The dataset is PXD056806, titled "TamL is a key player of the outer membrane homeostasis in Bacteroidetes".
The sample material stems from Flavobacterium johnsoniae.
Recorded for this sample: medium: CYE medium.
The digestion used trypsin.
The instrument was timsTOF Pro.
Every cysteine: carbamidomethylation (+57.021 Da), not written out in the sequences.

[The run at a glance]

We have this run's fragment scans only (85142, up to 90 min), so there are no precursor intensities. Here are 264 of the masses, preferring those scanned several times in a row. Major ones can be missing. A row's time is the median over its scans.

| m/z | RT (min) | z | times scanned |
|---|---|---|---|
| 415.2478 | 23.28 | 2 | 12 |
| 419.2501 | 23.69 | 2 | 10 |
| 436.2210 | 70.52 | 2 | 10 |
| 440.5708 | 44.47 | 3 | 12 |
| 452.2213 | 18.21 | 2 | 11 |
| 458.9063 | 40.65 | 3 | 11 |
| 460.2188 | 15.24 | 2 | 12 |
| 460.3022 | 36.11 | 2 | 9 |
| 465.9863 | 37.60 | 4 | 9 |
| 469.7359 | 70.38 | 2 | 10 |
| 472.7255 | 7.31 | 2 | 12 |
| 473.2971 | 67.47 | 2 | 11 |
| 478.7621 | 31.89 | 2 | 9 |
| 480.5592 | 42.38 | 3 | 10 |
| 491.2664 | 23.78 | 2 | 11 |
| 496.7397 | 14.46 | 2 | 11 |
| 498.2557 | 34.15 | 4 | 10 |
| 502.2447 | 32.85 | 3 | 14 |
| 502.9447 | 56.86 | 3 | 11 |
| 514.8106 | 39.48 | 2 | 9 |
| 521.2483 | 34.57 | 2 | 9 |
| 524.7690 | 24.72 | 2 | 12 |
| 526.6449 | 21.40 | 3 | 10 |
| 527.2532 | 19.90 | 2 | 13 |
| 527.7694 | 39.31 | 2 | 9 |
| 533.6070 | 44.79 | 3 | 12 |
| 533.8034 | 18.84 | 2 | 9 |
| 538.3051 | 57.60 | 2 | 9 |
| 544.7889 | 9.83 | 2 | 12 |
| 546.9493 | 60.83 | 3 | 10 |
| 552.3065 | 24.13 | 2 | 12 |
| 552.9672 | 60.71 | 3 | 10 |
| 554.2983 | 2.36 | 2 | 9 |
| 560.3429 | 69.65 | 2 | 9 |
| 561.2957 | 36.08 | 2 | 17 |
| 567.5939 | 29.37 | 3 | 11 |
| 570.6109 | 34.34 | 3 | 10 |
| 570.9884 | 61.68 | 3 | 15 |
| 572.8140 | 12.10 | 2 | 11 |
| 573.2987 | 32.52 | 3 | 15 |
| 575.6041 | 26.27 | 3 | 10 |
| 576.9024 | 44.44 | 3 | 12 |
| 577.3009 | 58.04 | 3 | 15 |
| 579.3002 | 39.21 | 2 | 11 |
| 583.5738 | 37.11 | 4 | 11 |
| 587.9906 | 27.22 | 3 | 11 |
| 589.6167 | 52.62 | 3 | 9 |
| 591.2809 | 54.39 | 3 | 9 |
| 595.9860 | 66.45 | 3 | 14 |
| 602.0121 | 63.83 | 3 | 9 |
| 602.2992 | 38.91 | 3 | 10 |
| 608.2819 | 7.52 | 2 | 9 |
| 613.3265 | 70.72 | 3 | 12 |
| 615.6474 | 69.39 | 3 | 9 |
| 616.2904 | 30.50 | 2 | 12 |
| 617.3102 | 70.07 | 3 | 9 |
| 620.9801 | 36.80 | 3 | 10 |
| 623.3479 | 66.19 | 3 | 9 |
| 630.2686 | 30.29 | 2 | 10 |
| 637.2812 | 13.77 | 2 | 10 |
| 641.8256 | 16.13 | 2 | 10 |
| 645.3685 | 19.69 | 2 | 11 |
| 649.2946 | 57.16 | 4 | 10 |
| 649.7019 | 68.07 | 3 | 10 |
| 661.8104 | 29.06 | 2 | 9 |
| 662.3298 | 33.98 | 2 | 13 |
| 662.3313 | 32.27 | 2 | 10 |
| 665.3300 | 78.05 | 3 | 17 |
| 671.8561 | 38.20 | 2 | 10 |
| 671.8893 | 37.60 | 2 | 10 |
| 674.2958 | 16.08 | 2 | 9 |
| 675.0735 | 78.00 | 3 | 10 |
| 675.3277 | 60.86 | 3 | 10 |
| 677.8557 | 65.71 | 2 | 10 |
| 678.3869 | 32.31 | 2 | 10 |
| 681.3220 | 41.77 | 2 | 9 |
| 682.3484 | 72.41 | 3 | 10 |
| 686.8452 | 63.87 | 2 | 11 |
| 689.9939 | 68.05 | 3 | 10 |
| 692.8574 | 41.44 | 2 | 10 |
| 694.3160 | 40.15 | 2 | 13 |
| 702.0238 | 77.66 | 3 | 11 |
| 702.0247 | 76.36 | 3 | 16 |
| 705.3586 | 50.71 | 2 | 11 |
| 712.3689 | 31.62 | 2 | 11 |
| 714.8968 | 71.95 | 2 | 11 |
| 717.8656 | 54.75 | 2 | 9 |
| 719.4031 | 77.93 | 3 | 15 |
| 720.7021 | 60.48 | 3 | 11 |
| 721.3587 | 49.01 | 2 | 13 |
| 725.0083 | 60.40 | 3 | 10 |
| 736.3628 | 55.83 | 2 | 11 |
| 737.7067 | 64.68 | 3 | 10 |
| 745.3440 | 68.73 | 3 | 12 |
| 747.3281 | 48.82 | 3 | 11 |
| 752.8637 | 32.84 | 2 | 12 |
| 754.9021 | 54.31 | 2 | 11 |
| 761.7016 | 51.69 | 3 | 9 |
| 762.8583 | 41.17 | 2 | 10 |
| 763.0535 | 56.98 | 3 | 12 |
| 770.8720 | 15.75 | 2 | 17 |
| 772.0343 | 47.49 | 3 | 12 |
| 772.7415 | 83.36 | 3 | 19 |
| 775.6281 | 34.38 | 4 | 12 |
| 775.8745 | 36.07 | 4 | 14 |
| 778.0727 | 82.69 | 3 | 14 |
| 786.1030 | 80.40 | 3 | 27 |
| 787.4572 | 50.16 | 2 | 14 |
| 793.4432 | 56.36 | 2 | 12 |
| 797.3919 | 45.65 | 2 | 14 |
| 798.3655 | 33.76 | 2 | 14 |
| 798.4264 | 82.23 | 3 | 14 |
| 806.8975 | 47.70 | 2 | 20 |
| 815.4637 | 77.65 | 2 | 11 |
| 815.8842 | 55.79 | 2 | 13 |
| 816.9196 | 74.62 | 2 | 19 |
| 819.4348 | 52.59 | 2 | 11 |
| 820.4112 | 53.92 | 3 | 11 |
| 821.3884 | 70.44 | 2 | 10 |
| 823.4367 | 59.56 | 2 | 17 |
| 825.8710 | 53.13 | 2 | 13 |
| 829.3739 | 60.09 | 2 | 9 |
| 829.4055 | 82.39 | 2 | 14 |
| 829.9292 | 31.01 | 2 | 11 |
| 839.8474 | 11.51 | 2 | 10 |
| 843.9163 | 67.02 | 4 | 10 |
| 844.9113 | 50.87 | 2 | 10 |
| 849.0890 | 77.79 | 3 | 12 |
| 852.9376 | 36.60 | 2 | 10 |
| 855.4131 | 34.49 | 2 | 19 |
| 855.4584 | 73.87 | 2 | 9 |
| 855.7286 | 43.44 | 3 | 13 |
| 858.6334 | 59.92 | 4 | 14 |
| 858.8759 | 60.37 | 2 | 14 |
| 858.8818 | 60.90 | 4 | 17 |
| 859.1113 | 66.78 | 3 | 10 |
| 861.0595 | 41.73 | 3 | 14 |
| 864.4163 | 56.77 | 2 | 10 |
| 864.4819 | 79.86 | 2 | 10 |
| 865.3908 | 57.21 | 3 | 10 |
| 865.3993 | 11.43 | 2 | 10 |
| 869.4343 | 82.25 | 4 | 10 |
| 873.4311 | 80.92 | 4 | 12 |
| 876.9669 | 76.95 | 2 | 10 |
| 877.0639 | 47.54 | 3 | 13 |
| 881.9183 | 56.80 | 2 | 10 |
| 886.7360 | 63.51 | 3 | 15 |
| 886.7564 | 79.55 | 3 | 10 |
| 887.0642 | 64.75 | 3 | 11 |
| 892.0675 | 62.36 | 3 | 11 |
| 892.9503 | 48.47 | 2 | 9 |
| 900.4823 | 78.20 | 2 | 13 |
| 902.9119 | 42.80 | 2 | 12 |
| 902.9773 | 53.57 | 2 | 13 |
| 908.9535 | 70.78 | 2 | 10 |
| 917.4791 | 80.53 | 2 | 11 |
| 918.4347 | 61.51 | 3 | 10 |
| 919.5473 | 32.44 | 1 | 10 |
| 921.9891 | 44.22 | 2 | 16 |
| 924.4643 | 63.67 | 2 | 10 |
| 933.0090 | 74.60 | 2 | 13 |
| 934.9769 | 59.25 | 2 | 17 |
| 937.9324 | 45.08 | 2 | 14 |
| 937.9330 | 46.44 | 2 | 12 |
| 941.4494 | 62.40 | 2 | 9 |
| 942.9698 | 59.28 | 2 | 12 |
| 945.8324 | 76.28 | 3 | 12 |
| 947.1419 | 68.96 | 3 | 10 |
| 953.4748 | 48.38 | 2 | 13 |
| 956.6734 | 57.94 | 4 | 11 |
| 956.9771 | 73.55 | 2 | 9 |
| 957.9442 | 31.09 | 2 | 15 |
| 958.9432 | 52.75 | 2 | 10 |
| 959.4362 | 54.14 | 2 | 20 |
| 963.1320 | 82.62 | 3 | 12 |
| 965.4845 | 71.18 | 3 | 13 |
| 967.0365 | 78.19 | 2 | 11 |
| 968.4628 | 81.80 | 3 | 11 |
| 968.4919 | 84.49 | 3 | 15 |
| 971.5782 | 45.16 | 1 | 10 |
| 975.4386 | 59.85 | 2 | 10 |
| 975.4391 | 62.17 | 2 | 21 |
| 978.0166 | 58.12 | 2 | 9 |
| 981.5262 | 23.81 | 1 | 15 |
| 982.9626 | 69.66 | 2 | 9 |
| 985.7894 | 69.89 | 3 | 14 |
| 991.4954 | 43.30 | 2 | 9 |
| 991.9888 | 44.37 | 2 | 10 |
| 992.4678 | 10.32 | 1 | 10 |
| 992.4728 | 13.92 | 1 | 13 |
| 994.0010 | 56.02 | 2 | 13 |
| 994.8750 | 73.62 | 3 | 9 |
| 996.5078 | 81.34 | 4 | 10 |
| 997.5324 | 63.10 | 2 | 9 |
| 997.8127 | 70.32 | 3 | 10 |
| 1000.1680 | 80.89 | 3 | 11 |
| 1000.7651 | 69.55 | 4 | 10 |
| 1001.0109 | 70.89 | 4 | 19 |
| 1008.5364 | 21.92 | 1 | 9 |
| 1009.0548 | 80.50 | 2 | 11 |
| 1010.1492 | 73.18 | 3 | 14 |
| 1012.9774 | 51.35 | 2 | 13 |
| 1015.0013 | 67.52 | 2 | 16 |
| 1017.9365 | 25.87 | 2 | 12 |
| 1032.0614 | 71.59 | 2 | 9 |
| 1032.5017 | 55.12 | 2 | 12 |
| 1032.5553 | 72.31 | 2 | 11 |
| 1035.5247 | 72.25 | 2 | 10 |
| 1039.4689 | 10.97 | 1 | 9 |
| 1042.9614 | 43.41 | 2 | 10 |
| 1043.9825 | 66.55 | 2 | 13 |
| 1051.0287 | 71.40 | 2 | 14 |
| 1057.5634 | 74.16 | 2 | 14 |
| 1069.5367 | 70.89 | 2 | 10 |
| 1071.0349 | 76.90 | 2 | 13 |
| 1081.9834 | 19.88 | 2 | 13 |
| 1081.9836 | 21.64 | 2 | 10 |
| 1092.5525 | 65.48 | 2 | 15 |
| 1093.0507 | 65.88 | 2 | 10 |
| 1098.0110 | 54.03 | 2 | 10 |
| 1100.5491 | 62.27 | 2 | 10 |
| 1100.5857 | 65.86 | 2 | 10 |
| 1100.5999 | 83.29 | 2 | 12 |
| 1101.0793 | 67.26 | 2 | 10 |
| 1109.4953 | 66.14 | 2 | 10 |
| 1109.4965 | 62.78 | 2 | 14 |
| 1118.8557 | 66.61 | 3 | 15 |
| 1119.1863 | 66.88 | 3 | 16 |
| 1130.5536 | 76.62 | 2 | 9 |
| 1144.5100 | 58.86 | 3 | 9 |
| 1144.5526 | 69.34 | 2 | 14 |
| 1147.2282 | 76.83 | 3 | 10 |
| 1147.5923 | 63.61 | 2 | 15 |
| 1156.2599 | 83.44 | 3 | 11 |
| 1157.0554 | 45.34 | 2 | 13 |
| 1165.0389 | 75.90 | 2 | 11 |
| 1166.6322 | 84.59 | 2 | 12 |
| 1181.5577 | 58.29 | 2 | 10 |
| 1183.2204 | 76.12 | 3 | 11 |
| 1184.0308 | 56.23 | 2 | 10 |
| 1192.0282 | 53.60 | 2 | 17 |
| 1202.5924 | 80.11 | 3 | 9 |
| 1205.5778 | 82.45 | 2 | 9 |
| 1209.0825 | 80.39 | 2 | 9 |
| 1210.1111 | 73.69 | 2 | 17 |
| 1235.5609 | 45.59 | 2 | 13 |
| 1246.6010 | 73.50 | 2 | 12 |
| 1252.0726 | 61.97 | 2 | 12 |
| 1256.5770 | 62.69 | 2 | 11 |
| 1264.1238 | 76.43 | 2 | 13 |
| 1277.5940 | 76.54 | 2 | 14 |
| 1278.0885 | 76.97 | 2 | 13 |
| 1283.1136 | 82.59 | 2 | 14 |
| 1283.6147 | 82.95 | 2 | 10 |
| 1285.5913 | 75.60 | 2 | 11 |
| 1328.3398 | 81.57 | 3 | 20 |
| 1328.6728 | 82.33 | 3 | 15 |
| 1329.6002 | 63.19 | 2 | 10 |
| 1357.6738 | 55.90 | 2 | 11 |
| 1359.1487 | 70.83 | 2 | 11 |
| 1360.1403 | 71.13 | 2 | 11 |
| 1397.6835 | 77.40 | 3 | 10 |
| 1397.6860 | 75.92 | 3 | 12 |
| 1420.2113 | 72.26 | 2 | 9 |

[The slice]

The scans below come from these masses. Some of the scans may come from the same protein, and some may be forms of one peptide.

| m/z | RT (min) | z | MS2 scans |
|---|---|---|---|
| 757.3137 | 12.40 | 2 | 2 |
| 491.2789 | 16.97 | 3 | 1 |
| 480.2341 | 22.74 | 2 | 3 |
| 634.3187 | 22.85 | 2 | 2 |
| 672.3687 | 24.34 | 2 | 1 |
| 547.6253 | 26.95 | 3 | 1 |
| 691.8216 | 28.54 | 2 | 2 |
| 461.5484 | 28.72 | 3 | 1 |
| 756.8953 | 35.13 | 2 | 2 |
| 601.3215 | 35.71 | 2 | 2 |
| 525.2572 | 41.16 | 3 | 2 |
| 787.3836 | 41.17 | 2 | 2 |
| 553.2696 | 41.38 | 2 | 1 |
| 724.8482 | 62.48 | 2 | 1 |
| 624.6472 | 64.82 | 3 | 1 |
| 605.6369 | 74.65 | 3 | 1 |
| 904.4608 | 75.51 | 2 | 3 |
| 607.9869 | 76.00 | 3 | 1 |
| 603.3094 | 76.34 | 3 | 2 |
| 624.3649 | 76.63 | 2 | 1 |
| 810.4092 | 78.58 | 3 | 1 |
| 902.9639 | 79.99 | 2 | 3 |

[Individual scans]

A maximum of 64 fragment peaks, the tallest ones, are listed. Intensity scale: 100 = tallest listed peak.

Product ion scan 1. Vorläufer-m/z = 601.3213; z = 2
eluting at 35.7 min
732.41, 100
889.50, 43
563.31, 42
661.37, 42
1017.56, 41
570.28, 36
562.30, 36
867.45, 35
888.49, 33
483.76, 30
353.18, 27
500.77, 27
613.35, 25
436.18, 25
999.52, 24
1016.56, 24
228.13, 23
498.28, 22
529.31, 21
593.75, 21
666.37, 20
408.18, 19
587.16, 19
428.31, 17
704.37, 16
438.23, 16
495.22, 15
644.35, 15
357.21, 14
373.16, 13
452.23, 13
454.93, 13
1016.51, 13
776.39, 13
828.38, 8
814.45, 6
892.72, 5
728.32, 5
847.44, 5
Candidate peptides:
1) GQQGVAVMINGK, 90%
Ions assigned:
y5	562.30
y6	661.37
y7	732.41
y9	888.49
y10	1016.56
y6-NH3	644.35
y8-NH3	814.45
y10-NH3	999.52
b5-H2O	452.23
b9-NH3	867.45

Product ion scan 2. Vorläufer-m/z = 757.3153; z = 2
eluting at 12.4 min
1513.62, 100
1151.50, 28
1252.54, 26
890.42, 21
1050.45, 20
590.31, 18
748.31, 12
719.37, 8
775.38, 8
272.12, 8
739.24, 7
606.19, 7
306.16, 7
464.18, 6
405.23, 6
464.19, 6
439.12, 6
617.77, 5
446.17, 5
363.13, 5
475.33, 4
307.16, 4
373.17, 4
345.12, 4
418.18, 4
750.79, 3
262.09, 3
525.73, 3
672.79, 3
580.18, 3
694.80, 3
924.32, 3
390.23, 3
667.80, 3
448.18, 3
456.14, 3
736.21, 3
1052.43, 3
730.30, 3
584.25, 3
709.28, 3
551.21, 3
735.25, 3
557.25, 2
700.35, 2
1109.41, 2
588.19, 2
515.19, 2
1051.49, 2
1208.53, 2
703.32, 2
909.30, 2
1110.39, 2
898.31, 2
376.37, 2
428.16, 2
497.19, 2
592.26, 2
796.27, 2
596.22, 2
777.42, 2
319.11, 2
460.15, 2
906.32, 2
Candidate peptides: no peptide assigned

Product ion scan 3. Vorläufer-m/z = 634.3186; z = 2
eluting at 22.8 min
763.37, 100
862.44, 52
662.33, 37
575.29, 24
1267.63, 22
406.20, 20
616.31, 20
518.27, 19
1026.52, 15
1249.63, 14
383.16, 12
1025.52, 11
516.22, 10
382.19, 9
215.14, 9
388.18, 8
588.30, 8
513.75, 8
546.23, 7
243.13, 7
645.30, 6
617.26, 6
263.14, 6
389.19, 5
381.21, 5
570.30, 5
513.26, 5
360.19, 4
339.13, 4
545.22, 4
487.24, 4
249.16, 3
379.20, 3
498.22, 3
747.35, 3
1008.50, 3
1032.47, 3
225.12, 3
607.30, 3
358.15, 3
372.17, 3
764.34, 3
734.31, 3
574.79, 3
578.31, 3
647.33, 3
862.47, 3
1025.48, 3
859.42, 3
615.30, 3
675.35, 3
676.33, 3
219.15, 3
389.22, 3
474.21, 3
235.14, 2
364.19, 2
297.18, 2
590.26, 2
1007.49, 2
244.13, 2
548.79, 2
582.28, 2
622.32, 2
Candidate peptides:
1) ELYVTSGHYAK, 99%
Ions assigned:
y4	518.27
y5	575.29
y6	662.33
y7	763.37
y7^2	382.19
y8	862.44
y9	1025.52
y9^2	513.26
b2	243.13
b3	406.20
y3-NH3	364.19
y6-NH3	645.30
y9-H2O	1007.49
b3-H2O	388.18
b5-H2O	588.30
b9-H2O	1032.47
a2	215.14
prec	1267.63
internal YV	263.14
internal GHY	358.15
internal HYA	372.17
internal TSGH	383.16

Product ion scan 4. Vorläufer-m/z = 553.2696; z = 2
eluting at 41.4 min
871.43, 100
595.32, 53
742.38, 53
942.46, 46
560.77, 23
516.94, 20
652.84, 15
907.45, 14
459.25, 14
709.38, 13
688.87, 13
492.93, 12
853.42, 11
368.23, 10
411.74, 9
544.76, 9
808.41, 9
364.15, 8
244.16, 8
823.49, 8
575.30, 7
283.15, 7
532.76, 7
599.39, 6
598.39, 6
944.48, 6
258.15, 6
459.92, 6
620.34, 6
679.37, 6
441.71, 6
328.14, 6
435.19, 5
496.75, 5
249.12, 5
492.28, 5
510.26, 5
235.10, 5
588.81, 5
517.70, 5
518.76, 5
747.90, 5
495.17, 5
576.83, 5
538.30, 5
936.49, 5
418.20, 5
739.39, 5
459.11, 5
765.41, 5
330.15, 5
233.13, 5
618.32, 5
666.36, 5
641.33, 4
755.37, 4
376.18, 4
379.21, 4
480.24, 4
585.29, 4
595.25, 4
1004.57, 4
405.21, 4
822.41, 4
Candidate peptides:
1) YAEFGTVYR, 99%
Ions assigned:
y4	538.30
y5	595.32
y6	742.38
y7	871.43
y8	942.46
b2	235.10
b3	364.15
y7-H2O	853.42
prec-NH3^2	544.76
internal GTV	258.15
internal FGTV	405.21

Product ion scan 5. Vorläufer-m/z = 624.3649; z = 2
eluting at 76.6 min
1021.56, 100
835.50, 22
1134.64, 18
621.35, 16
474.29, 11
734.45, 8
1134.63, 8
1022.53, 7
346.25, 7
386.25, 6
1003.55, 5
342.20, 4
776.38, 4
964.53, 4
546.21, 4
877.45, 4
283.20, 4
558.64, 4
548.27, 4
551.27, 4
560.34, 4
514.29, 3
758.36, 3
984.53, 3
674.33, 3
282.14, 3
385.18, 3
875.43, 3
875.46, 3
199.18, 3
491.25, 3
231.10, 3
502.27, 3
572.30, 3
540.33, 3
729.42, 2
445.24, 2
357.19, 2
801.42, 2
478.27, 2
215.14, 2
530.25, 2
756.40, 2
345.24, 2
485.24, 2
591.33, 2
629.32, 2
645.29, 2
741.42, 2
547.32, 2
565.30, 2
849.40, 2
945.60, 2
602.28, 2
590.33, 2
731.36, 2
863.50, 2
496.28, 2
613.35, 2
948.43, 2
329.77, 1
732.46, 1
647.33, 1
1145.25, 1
Candidate peptides:
1) LLGETLFEVVK, 99%
Ions assigned:
y3	345.24
y4	474.29
y5	621.35
y6	734.45
y7	835.50
y8	964.53
y9	1021.56
y10	1134.64
b5	514.29
y9-H2O	1003.55
y9-H2O^2	502.27
b5-H2O	496.28
b9-H2O	984.53
a2	199.18
internal TL	215.14
internal ET	231.10
internal ETLF	491.25

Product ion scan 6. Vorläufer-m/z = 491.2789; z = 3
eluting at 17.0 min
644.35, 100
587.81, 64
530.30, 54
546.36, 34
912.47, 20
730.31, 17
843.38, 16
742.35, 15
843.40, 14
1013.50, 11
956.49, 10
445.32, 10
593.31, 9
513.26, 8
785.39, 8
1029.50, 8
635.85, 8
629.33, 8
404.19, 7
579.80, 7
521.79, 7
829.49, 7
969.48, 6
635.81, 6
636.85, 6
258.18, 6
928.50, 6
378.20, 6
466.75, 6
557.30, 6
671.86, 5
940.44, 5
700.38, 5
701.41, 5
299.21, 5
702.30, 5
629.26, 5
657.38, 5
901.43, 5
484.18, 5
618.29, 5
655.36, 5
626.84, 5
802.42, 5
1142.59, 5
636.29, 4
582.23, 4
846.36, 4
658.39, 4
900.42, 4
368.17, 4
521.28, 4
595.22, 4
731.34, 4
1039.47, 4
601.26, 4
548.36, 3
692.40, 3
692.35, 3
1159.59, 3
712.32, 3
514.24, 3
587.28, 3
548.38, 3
Candidate peptides:
1) ALIDNRNETIGKK, 90%
Ions assigned:
y4	445.32
y5	546.36
y9^2	530.30
y10^2	587.81
y11^2	644.35
y2-NH3	258.18
y9-NH3^2	521.79
y11-NH3^2	635.85
internal IGK	299.21
internal NRNE	514.24

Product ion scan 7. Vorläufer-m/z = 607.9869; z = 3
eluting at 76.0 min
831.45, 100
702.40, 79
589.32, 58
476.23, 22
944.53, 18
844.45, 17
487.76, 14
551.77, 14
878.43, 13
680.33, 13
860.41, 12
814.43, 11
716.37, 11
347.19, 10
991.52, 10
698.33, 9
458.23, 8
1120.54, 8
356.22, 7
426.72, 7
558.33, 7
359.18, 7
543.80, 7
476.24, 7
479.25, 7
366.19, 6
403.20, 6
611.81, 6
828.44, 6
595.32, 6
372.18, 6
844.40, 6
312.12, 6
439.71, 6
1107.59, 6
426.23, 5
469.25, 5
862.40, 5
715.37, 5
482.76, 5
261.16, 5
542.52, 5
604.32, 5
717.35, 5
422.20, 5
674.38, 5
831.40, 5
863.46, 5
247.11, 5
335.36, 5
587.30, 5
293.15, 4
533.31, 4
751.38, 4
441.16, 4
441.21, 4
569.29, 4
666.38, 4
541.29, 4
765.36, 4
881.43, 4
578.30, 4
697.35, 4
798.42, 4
Candidate peptides:
1) QKDLTEYLELLEEAK, 99%
Ions assigned:
y3	347.19
y4	476.23
y5	589.32
y6	702.40
y7	831.45
y8	944.53
y9	1107.59
b3	372.18
b6	715.37
b7	878.43
b7^2	439.71
b8	991.52
b9	1120.54
y4-H2O	458.23
y7-NH3	814.43
b5-NH3	569.29
b6-H2O	697.35
b6-NH3	698.33
b7-H2O	860.41
b9-H2O^2	551.77
internal LEL	356.22

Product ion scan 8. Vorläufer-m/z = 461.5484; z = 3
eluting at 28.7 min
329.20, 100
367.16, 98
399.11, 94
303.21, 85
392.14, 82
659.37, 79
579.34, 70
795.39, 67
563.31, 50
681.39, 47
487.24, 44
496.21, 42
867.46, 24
Candidate peptides:
1) TWDNADTFEKR, 60%
Ions assigned:
y2	303.21
y6	795.39

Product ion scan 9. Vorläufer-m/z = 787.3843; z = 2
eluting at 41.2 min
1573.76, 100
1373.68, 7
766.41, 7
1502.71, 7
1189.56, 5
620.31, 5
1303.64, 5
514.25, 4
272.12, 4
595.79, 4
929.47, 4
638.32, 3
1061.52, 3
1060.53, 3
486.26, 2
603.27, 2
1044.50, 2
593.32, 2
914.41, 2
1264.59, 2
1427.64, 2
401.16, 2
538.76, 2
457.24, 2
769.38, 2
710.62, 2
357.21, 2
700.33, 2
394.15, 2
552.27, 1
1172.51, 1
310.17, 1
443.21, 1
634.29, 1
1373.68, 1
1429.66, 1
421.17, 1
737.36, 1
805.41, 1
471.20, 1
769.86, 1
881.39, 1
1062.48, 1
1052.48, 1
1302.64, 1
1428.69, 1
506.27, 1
Candidate peptides:
1) AEALEMYKDNVYK, 99%
Ions assigned:
y2	310.17
y5	638.32
y6	766.41
y7	929.47
y8	1060.53
y9	1189.56
y10	1302.64
y11	1373.68
y12	1502.71
b5	514.25
b11	1264.59
b12	1427.64
y4-NH3	506.27
y5-H2O	620.31
y9-NH3	1172.51
a5	486.26
prec	1573.76
internal KDNV	457.24

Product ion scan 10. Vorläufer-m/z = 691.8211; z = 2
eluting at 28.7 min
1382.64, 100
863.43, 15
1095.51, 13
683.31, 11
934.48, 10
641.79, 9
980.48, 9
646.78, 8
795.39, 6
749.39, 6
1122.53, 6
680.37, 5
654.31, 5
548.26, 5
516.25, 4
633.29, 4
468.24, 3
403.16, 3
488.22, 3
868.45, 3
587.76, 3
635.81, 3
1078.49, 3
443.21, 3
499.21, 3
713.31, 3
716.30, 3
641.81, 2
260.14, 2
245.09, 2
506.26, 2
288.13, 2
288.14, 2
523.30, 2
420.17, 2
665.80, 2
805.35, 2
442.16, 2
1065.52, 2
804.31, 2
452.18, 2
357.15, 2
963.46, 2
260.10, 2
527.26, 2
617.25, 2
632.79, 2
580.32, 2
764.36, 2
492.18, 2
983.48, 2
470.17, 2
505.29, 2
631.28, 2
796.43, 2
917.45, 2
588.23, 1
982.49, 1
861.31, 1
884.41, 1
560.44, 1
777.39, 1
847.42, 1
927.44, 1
Candidate peptides:
1) TWDNADTFEKR, 99%
Ions assigned:
y5	680.37
y6	795.39
y8	980.48
y9	1095.51
y9^2	548.26
b2	288.14
b3	403.16
b5	588.23
b7	804.31
y6-H2O	777.39
y8-NH3	963.46
y9-NH3	1078.49
y10-NH3^2	632.79
a2	260.14
prec-NH3^2	683.31
internal TFEK	506.26
Likely co-fragmented peptide: NFGMANPEGYRK/2 at m/z 692.33, with y6 749.39, y7 863.43, y8 934.48, y9 1065.52, y10 1122.53

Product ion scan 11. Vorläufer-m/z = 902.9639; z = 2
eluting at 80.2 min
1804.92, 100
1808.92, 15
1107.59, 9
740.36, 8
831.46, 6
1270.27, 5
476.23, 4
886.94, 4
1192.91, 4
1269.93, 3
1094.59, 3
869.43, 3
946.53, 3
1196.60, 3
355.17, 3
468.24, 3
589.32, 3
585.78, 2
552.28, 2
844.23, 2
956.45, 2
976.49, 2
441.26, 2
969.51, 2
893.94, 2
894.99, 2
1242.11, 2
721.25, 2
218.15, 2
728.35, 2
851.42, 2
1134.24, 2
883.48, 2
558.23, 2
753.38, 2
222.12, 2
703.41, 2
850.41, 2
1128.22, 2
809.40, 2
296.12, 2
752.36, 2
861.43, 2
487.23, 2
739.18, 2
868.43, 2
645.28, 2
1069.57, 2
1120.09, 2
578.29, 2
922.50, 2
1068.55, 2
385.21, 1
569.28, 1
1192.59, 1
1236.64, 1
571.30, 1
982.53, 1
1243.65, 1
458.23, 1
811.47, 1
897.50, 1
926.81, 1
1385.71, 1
Against scan 7, this peptide measures about 17.03 Da lighter. Shared peaks include scan 7's y4, y5, y7 and y9. Shifted by that mass: that scan's b3 to 355.17.
Candidate peptides:
1) [Gln->pyro-Glu]-QKDLTEYLELLEEAK, 99%
Ions assigned:
y2	218.15
y4	476.23
y5	589.32
y7	831.46
y9	1107.59
y10	1236.64
b3	355.17
b4	468.24
b5	569.28
y4-H2O	458.23
y5-H2O	571.30
b2-H2O	222.12
b8-H2O	956.45
prec-H2O^2	893.94
prec	1804.92

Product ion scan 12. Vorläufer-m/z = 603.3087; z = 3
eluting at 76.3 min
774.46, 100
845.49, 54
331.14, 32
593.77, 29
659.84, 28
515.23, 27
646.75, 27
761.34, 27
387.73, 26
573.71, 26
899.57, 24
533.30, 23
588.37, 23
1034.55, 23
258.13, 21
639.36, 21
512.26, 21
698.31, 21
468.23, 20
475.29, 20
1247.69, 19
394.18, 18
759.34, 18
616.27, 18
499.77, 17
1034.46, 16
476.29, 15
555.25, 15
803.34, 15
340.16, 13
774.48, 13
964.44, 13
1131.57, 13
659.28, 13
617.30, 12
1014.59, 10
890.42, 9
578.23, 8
Candidate peptides:
1) AGATQFGSGWAWLTVQK, 90%
Ions assigned:
y4	475.29
y5	588.37
y6	774.46
y6^2	387.73
y7	845.49
b11	1034.46
b7-NH3	616.27
b9-H2O	759.34

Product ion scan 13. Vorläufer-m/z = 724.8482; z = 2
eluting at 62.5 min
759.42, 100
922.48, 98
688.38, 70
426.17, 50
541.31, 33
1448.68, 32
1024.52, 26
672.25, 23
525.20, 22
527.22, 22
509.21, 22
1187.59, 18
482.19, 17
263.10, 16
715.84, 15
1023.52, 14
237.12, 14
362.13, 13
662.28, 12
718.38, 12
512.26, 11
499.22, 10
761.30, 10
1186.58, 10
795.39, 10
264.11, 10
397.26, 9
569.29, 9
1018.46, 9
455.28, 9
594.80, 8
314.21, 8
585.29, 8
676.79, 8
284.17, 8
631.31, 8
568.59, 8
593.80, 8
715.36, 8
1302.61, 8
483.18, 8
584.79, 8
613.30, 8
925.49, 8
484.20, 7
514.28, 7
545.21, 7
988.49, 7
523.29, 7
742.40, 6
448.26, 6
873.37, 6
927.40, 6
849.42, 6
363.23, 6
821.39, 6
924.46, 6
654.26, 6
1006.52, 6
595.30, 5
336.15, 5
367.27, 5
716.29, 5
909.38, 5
Candidate peptides:
1) FDYTYAFSGLHK, 99%
Ions assigned:
y2	284.17
y3	397.26
y5	541.31
y6	688.38
y7	759.42
y8	922.48
y9	1023.52
y9^2	512.26
y10	1186.58
y10^2	593.80
b2	263.10
b3	426.17
b4	527.22
b6	761.30
y5-H2O	523.29
y10-H2O^2	584.79
y10-NH3^2	585.29
b4-H2O	509.21
b5-H2O	672.25
a4	499.22
prec-H2O^2	715.84
prec	1448.68
internal TYA	336.15

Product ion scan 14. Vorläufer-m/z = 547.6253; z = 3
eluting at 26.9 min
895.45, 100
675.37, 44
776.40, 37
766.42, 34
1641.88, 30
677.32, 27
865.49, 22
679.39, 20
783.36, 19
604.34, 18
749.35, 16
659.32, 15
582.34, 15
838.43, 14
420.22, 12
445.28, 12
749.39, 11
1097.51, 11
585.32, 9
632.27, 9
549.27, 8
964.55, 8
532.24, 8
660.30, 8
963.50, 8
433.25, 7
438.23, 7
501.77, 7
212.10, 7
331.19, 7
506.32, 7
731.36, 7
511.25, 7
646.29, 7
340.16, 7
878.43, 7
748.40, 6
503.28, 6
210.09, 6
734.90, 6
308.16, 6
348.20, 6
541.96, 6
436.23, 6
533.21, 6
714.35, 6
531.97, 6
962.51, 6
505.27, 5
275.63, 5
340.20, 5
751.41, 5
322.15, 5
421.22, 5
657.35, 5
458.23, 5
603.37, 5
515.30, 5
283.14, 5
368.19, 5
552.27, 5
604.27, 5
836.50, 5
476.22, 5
Candidate peptides:
1) KAGYEQVVSPHIGQK, 90%
Ions assigned:
y4	445.28
y5	582.34
y6	679.39
y6^2	340.20
y7	766.42
y8	865.49
y8^2	433.25
y9	964.55
b4	420.22
b5	549.27
b6	677.32
b7	776.40
b8^2	438.23
b9	962.51
y7-H2O	748.40
y7-NH3	749.39
b5-NH3	532.24
b6-H2O	659.32
b6-NH3	660.30
prec-NH3^3	541.96
internal SPH	322.15
internal PHI	348.20
Likely co-fragmented peptide: SLGYATQEVK/2 at m/z 548.29, with y4 503.28, y6 675.37, y7 838.43, y8 895.45

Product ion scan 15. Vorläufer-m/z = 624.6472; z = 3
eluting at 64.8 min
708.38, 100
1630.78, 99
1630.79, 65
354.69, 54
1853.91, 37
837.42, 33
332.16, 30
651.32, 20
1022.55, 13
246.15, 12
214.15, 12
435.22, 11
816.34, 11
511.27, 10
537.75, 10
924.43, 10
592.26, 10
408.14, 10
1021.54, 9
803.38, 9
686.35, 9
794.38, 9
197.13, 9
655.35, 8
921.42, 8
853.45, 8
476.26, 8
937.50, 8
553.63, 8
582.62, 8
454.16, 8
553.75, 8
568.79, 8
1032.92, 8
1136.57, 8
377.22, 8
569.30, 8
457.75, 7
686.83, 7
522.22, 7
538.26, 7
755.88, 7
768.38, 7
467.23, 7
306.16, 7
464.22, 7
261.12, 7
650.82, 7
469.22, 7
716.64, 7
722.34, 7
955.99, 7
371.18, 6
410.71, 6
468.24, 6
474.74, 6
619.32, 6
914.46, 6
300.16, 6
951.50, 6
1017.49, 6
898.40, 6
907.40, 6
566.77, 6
Candidate peptides:
1) QLPYAYDALEPHIDAR, 90%
Ions assigned:
y2	246.15
y5^2	306.16
y6	708.38
y6^2	354.69
y7	837.42
y9	1021.54
y9^2	511.27
y10	1136.57
y10^2	568.79
y14	1630.78
b9-H2O	1017.49
a2	214.15
internal DAL	300.16
internal PYA	332.16

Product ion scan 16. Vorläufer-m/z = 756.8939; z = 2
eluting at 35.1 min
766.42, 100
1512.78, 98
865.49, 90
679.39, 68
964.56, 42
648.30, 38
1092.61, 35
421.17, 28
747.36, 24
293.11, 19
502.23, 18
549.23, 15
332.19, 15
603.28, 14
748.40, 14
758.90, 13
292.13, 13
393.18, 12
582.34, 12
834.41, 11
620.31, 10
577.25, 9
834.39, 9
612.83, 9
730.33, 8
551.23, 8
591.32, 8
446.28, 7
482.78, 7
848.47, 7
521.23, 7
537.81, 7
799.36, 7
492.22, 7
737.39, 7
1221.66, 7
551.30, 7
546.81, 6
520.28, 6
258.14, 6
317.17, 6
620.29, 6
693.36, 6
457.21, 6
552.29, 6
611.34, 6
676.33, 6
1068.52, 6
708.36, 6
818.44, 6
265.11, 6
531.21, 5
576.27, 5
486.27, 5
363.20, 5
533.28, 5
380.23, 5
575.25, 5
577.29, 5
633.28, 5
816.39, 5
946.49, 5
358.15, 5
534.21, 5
Relative to scan 14, the neutral mass is about 128.08 Da lighter. The peaks in common include that scan's y5, y6, y7, y8 and y9. Shifted by that mass: that scan's b6 to 549.23 (b5 here).
Candidate peptides:
1) AGYEQVVSPHIGQK, 99%
Ions assigned:
y3	332.19
y5	582.34
y6	679.39
y7	766.42
y8	865.49
y9	964.56
y9^2	482.78
y10	1092.61
y10^2	546.81
y11	1221.66
y11^2	611.34
b3	292.13
b4	421.17
b5	549.23
b6	648.30
b7	747.36
b8	834.41
b10	1068.52
y2-NH3	258.14
y7-H2O	748.40
y8-NH3	848.47
y10-H2O^2	537.81
b5-H2O	531.21
b7-NH3	730.33
b8-H2O	816.39
a4	393.18
a5	521.23
prec	1512.78
internal PHIGQ	533.28

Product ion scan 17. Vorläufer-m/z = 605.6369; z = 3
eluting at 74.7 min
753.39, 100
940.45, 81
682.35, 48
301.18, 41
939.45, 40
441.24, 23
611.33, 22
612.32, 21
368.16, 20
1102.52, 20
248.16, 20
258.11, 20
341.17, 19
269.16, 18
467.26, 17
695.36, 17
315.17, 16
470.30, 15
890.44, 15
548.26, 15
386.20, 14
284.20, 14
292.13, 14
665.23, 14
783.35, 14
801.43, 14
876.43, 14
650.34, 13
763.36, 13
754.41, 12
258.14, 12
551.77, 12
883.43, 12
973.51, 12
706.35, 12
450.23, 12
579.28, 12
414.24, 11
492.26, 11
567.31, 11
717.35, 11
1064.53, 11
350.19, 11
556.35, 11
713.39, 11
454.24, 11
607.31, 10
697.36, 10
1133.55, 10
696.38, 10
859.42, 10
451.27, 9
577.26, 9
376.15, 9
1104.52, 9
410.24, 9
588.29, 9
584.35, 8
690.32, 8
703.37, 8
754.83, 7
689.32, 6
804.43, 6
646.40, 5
Candidate peptides:
1) GLNTVVEYGEAAFYGPK, 99%
Ions assigned:
y3	301.18
y5	611.33
y6	682.35
y7	753.39
y9	939.45
y10	1102.52
y10^2	551.77
b4	386.20
b6	584.35
b7	713.39
b11	1133.55
y13-H2O^2	706.35
b5-H2O	467.26
b6-NH3	567.31
b7-H2O	695.36
b8-NH3	859.42
internal NTV	315.17

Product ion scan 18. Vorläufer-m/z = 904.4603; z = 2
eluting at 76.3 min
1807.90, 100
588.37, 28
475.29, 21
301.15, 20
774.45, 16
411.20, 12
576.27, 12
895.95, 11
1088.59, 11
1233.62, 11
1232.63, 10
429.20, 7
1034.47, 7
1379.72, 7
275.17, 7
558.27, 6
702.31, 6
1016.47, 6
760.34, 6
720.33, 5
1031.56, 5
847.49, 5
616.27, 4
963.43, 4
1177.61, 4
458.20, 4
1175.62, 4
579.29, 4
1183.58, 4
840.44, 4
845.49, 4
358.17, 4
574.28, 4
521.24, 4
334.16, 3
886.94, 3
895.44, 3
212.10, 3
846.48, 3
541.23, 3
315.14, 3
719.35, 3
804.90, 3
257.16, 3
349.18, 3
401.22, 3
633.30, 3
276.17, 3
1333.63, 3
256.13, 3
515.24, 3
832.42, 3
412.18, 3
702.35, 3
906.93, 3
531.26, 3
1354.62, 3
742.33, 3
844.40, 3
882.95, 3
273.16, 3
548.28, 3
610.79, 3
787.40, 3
Same neutral mass as scan 12, at another charge and at about the same time. Shared peaks include scan 12's b11, y4, y5, y6 and y7.
Candidate peptides:
1) AGATQFGSGWAWLTVQK, 99%
Ions assigned:
y2	275.17
y4	475.29
y5	588.37
y6	774.45
y7	845.49
y8	1031.56
y9	1088.59
y10	1175.62
y11	1232.63
y12	1379.72
y14^2	804.90
y15^2	840.44
b4	301.15
b5	429.20
b6	576.27
b7	633.30
b8	720.33
b10	963.43
b11	1034.47
b13	1333.63
y2-H2O	257.16
b5-H2O	411.20
b5-NH3	412.18
b6-H2O	558.27
b7-NH3	616.27
b8-H2O	702.31
b11-H2O	1016.47
a4	273.16
a5	401.22
a6	548.28
prec-H2O^2	895.44
prec-NH3^2	895.95
prec	1807.90

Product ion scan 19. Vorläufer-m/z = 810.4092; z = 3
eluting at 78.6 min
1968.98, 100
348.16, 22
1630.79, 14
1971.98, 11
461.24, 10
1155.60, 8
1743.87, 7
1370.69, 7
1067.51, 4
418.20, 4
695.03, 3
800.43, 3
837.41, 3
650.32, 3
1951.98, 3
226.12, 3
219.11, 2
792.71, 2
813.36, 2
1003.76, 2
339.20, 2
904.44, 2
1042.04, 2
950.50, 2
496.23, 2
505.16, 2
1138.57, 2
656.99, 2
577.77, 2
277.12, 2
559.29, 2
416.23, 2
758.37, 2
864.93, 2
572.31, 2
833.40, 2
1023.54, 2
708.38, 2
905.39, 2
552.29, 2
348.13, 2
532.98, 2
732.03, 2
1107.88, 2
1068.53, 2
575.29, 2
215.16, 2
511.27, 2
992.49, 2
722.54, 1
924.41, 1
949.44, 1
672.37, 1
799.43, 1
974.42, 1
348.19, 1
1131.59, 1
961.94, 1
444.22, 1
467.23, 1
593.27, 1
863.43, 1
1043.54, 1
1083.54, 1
Compared with scan 15, this peptide measures about 557.29 Da heavier. The peaks in common include that scan's y6, y7, y9^2 and y14.
Candidate peptides:
1) AFELPQLPYAYDALEPHIDAR, 99%
Ions assigned:
y6	708.38
y7	837.41
y8	950.50
y9^2	511.27
y11^2	650.32
y12	1370.69
y14	1630.79
y15	1743.87
y17	1968.98
b2	219.11
b3	348.16
b4	461.24
b7	799.43
y13-H2O^2	758.37
y15-H2O^2	863.43
y17-NH3	1951.98
b19-H2O^2	1083.54
internal PQ	226.12
internal FE	277.12
internal LPQ	339.20

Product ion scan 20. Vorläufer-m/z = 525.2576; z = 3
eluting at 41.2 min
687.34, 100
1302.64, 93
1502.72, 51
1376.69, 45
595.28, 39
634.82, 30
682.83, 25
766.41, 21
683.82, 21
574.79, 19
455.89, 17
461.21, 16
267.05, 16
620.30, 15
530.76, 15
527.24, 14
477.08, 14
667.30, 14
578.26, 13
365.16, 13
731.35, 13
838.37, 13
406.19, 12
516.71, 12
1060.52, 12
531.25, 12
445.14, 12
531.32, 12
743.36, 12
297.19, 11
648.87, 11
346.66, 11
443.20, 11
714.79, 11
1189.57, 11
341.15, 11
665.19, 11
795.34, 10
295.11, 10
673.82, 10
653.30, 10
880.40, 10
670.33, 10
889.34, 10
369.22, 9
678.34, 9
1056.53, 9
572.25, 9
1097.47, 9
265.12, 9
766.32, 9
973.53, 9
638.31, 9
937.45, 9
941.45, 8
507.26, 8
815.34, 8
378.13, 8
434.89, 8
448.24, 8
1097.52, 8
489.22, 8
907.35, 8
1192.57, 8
The same neutral mass as scan 9, in a different charge state and at about the same time. Recurring here: scan 9's y5, y6, y8, y9, y10 and y12.
Candidate peptides:
1) AEALEMYKDNVYK, 99%
Ions assigned:
y5	638.31
y6	766.41
y8	1060.52
y8^2	530.76
y9	1189.57
y9^2	595.28
y10	1302.64
y11^2	687.34
y12	1502.72
y5-H2O	620.30
y11-H2O^2	678.34
y12-NH3^2	743.36

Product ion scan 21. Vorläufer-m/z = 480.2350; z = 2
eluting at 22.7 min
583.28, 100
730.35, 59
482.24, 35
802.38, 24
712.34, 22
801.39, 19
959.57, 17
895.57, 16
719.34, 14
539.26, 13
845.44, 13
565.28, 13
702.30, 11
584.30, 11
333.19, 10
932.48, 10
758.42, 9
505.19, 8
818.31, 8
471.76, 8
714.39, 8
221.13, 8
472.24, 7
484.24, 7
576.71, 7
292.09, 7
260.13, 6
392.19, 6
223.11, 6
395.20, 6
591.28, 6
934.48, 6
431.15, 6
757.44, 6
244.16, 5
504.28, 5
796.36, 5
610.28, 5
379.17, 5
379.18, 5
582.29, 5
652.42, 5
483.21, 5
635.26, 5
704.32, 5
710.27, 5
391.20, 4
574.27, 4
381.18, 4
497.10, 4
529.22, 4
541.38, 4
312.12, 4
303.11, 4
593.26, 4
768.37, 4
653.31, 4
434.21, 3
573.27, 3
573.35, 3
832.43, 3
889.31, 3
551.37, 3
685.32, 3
Candidate peptides:
1) GTAFTSYGR, 99%
Ions assigned:
y3	395.20
y4	482.24
y5	583.28
y6	730.35
y7	801.39
y5-H2O	565.28
y6-H2O	712.34
y7-H2O^2	392.19

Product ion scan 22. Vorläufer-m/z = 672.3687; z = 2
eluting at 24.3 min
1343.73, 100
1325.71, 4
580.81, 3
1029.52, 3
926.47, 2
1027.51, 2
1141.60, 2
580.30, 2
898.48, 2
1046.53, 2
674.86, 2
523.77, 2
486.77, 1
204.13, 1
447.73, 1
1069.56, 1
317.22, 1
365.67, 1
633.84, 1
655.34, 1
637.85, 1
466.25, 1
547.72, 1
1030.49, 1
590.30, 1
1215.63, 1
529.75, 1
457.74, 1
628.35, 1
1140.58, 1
Against scan 6, this peptide measures about 128.09 Da lighter. Moved by the same mass, divided by the ion's charge: scan 6's y4 to 317.22 (y3 here), y9^2 to 466.25 (y8^2 here), y10^2 to 523.77 (y9^2 here), y11^2 to 580.30 (y10^2 here).
Candidate peptides:
1) ALIDNRNETIGK, 90%
Ions assigned:
y3	317.22
y8^2	466.25
y9	1046.53
y9^2	523.77
y10^2	580.30
b8	926.47
b9	1027.51
b10	1140.58
y8-NH3^2	457.74
y10-H2O	1141.60
y11-NH3^2	628.35
b11-H2O^2	590.30
prec	1343.73

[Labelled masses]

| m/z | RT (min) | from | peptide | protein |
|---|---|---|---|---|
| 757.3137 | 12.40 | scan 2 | unknown | - |
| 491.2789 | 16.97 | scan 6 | ALIDNRNETIGKK | thrS |
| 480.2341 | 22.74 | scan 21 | GTAFTSYGR | TonB-dependent receptor (A5FJS9) |
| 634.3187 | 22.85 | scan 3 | ELYVTSGHYAK | thrS |
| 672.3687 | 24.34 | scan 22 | ALIDNRNETIGK | thrS |
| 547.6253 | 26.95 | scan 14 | KAGYEQVVSPHIGQK | thrS |
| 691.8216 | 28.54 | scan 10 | TWDNADTFEKR | DUF4393 domain-containing protein (A5FBW8) |
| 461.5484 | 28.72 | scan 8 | TWDNADTFEKR (uncertain) | DUF4393 domain-containing protein (A5FBW8), if the peptide is right |
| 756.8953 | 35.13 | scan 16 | AGYEQVVSPHIGQK | thrS |
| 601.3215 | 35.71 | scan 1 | GQQGVAVMINGK | TonB-dependent receptor (A5FJS9) |
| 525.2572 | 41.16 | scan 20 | AEALEMYKDNVYK | thrS |
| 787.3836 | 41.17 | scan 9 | AEALEMYKDNVYK | thrS |
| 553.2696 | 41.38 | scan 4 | YAEFGTVYR | thrS |
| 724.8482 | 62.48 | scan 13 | FDYTYAFSGLHK | TonB-dependent receptor (A5FJS9) |
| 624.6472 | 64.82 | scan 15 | QLPYAYDALEPHIDAR | Superoxide dismutase (A0A1M6Q1S0) |
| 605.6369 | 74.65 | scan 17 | GLNTVVEYGEAAFYGPK | thrS |
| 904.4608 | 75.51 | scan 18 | AGATQFGSGWAWLTVQK | Superoxide dismutase (A0A1M6Q1S0) |
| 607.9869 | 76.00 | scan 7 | QKDLTEYLELLEEAK | thrS |
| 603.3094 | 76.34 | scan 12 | AGATQFGSGWAWLTVQK | Superoxide dismutase (A0A1M6Q1S0) |
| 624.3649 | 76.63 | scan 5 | LLGETLFEVVK | DUF4393 domain-containing protein (A5FBW8) |
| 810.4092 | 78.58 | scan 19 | AFELPQLPYAYDALEPHIDAR | Superoxide dismutase (A0A1M6Q1S0) |
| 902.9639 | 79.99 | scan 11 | [Gln->pyro-Glu]-QKDLTEYLELLEEAK | thrS |

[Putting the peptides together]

- Scans 1, 13 and 21: 3 peptides of TonB-dependent receptor (Fjoh_1515, A5FJS9). These scans cover residues 91-102, 159-167 and 294-305 of its 705 residues.
- Scans 3, 4, 6, 7, 9, 11, 14, 16, 17, 20 and 22: 9 peptides of Threonine--tRNA ligase (thrS, A5FP01). These scans cover residues 143-155, 223-237, 285-310, 356-364, 454-470 and 574-586 of its 648 residues.
- Scans 5 and 10: 2 peptides of DUF4393 domain-containing protein (Fjoh_4287, A5FBW8). These scans cover residues 81-91 and 119-129 of its 272 residues. Scan 8 may belong here too.
- Scans 12, 15, 18 and 19: 3 peptides of Superoxide dismutase (SAMN05444388_101812, A0A1M6Q1S0). These scans cover residues 2-22 and 117-133 of its 203 residues.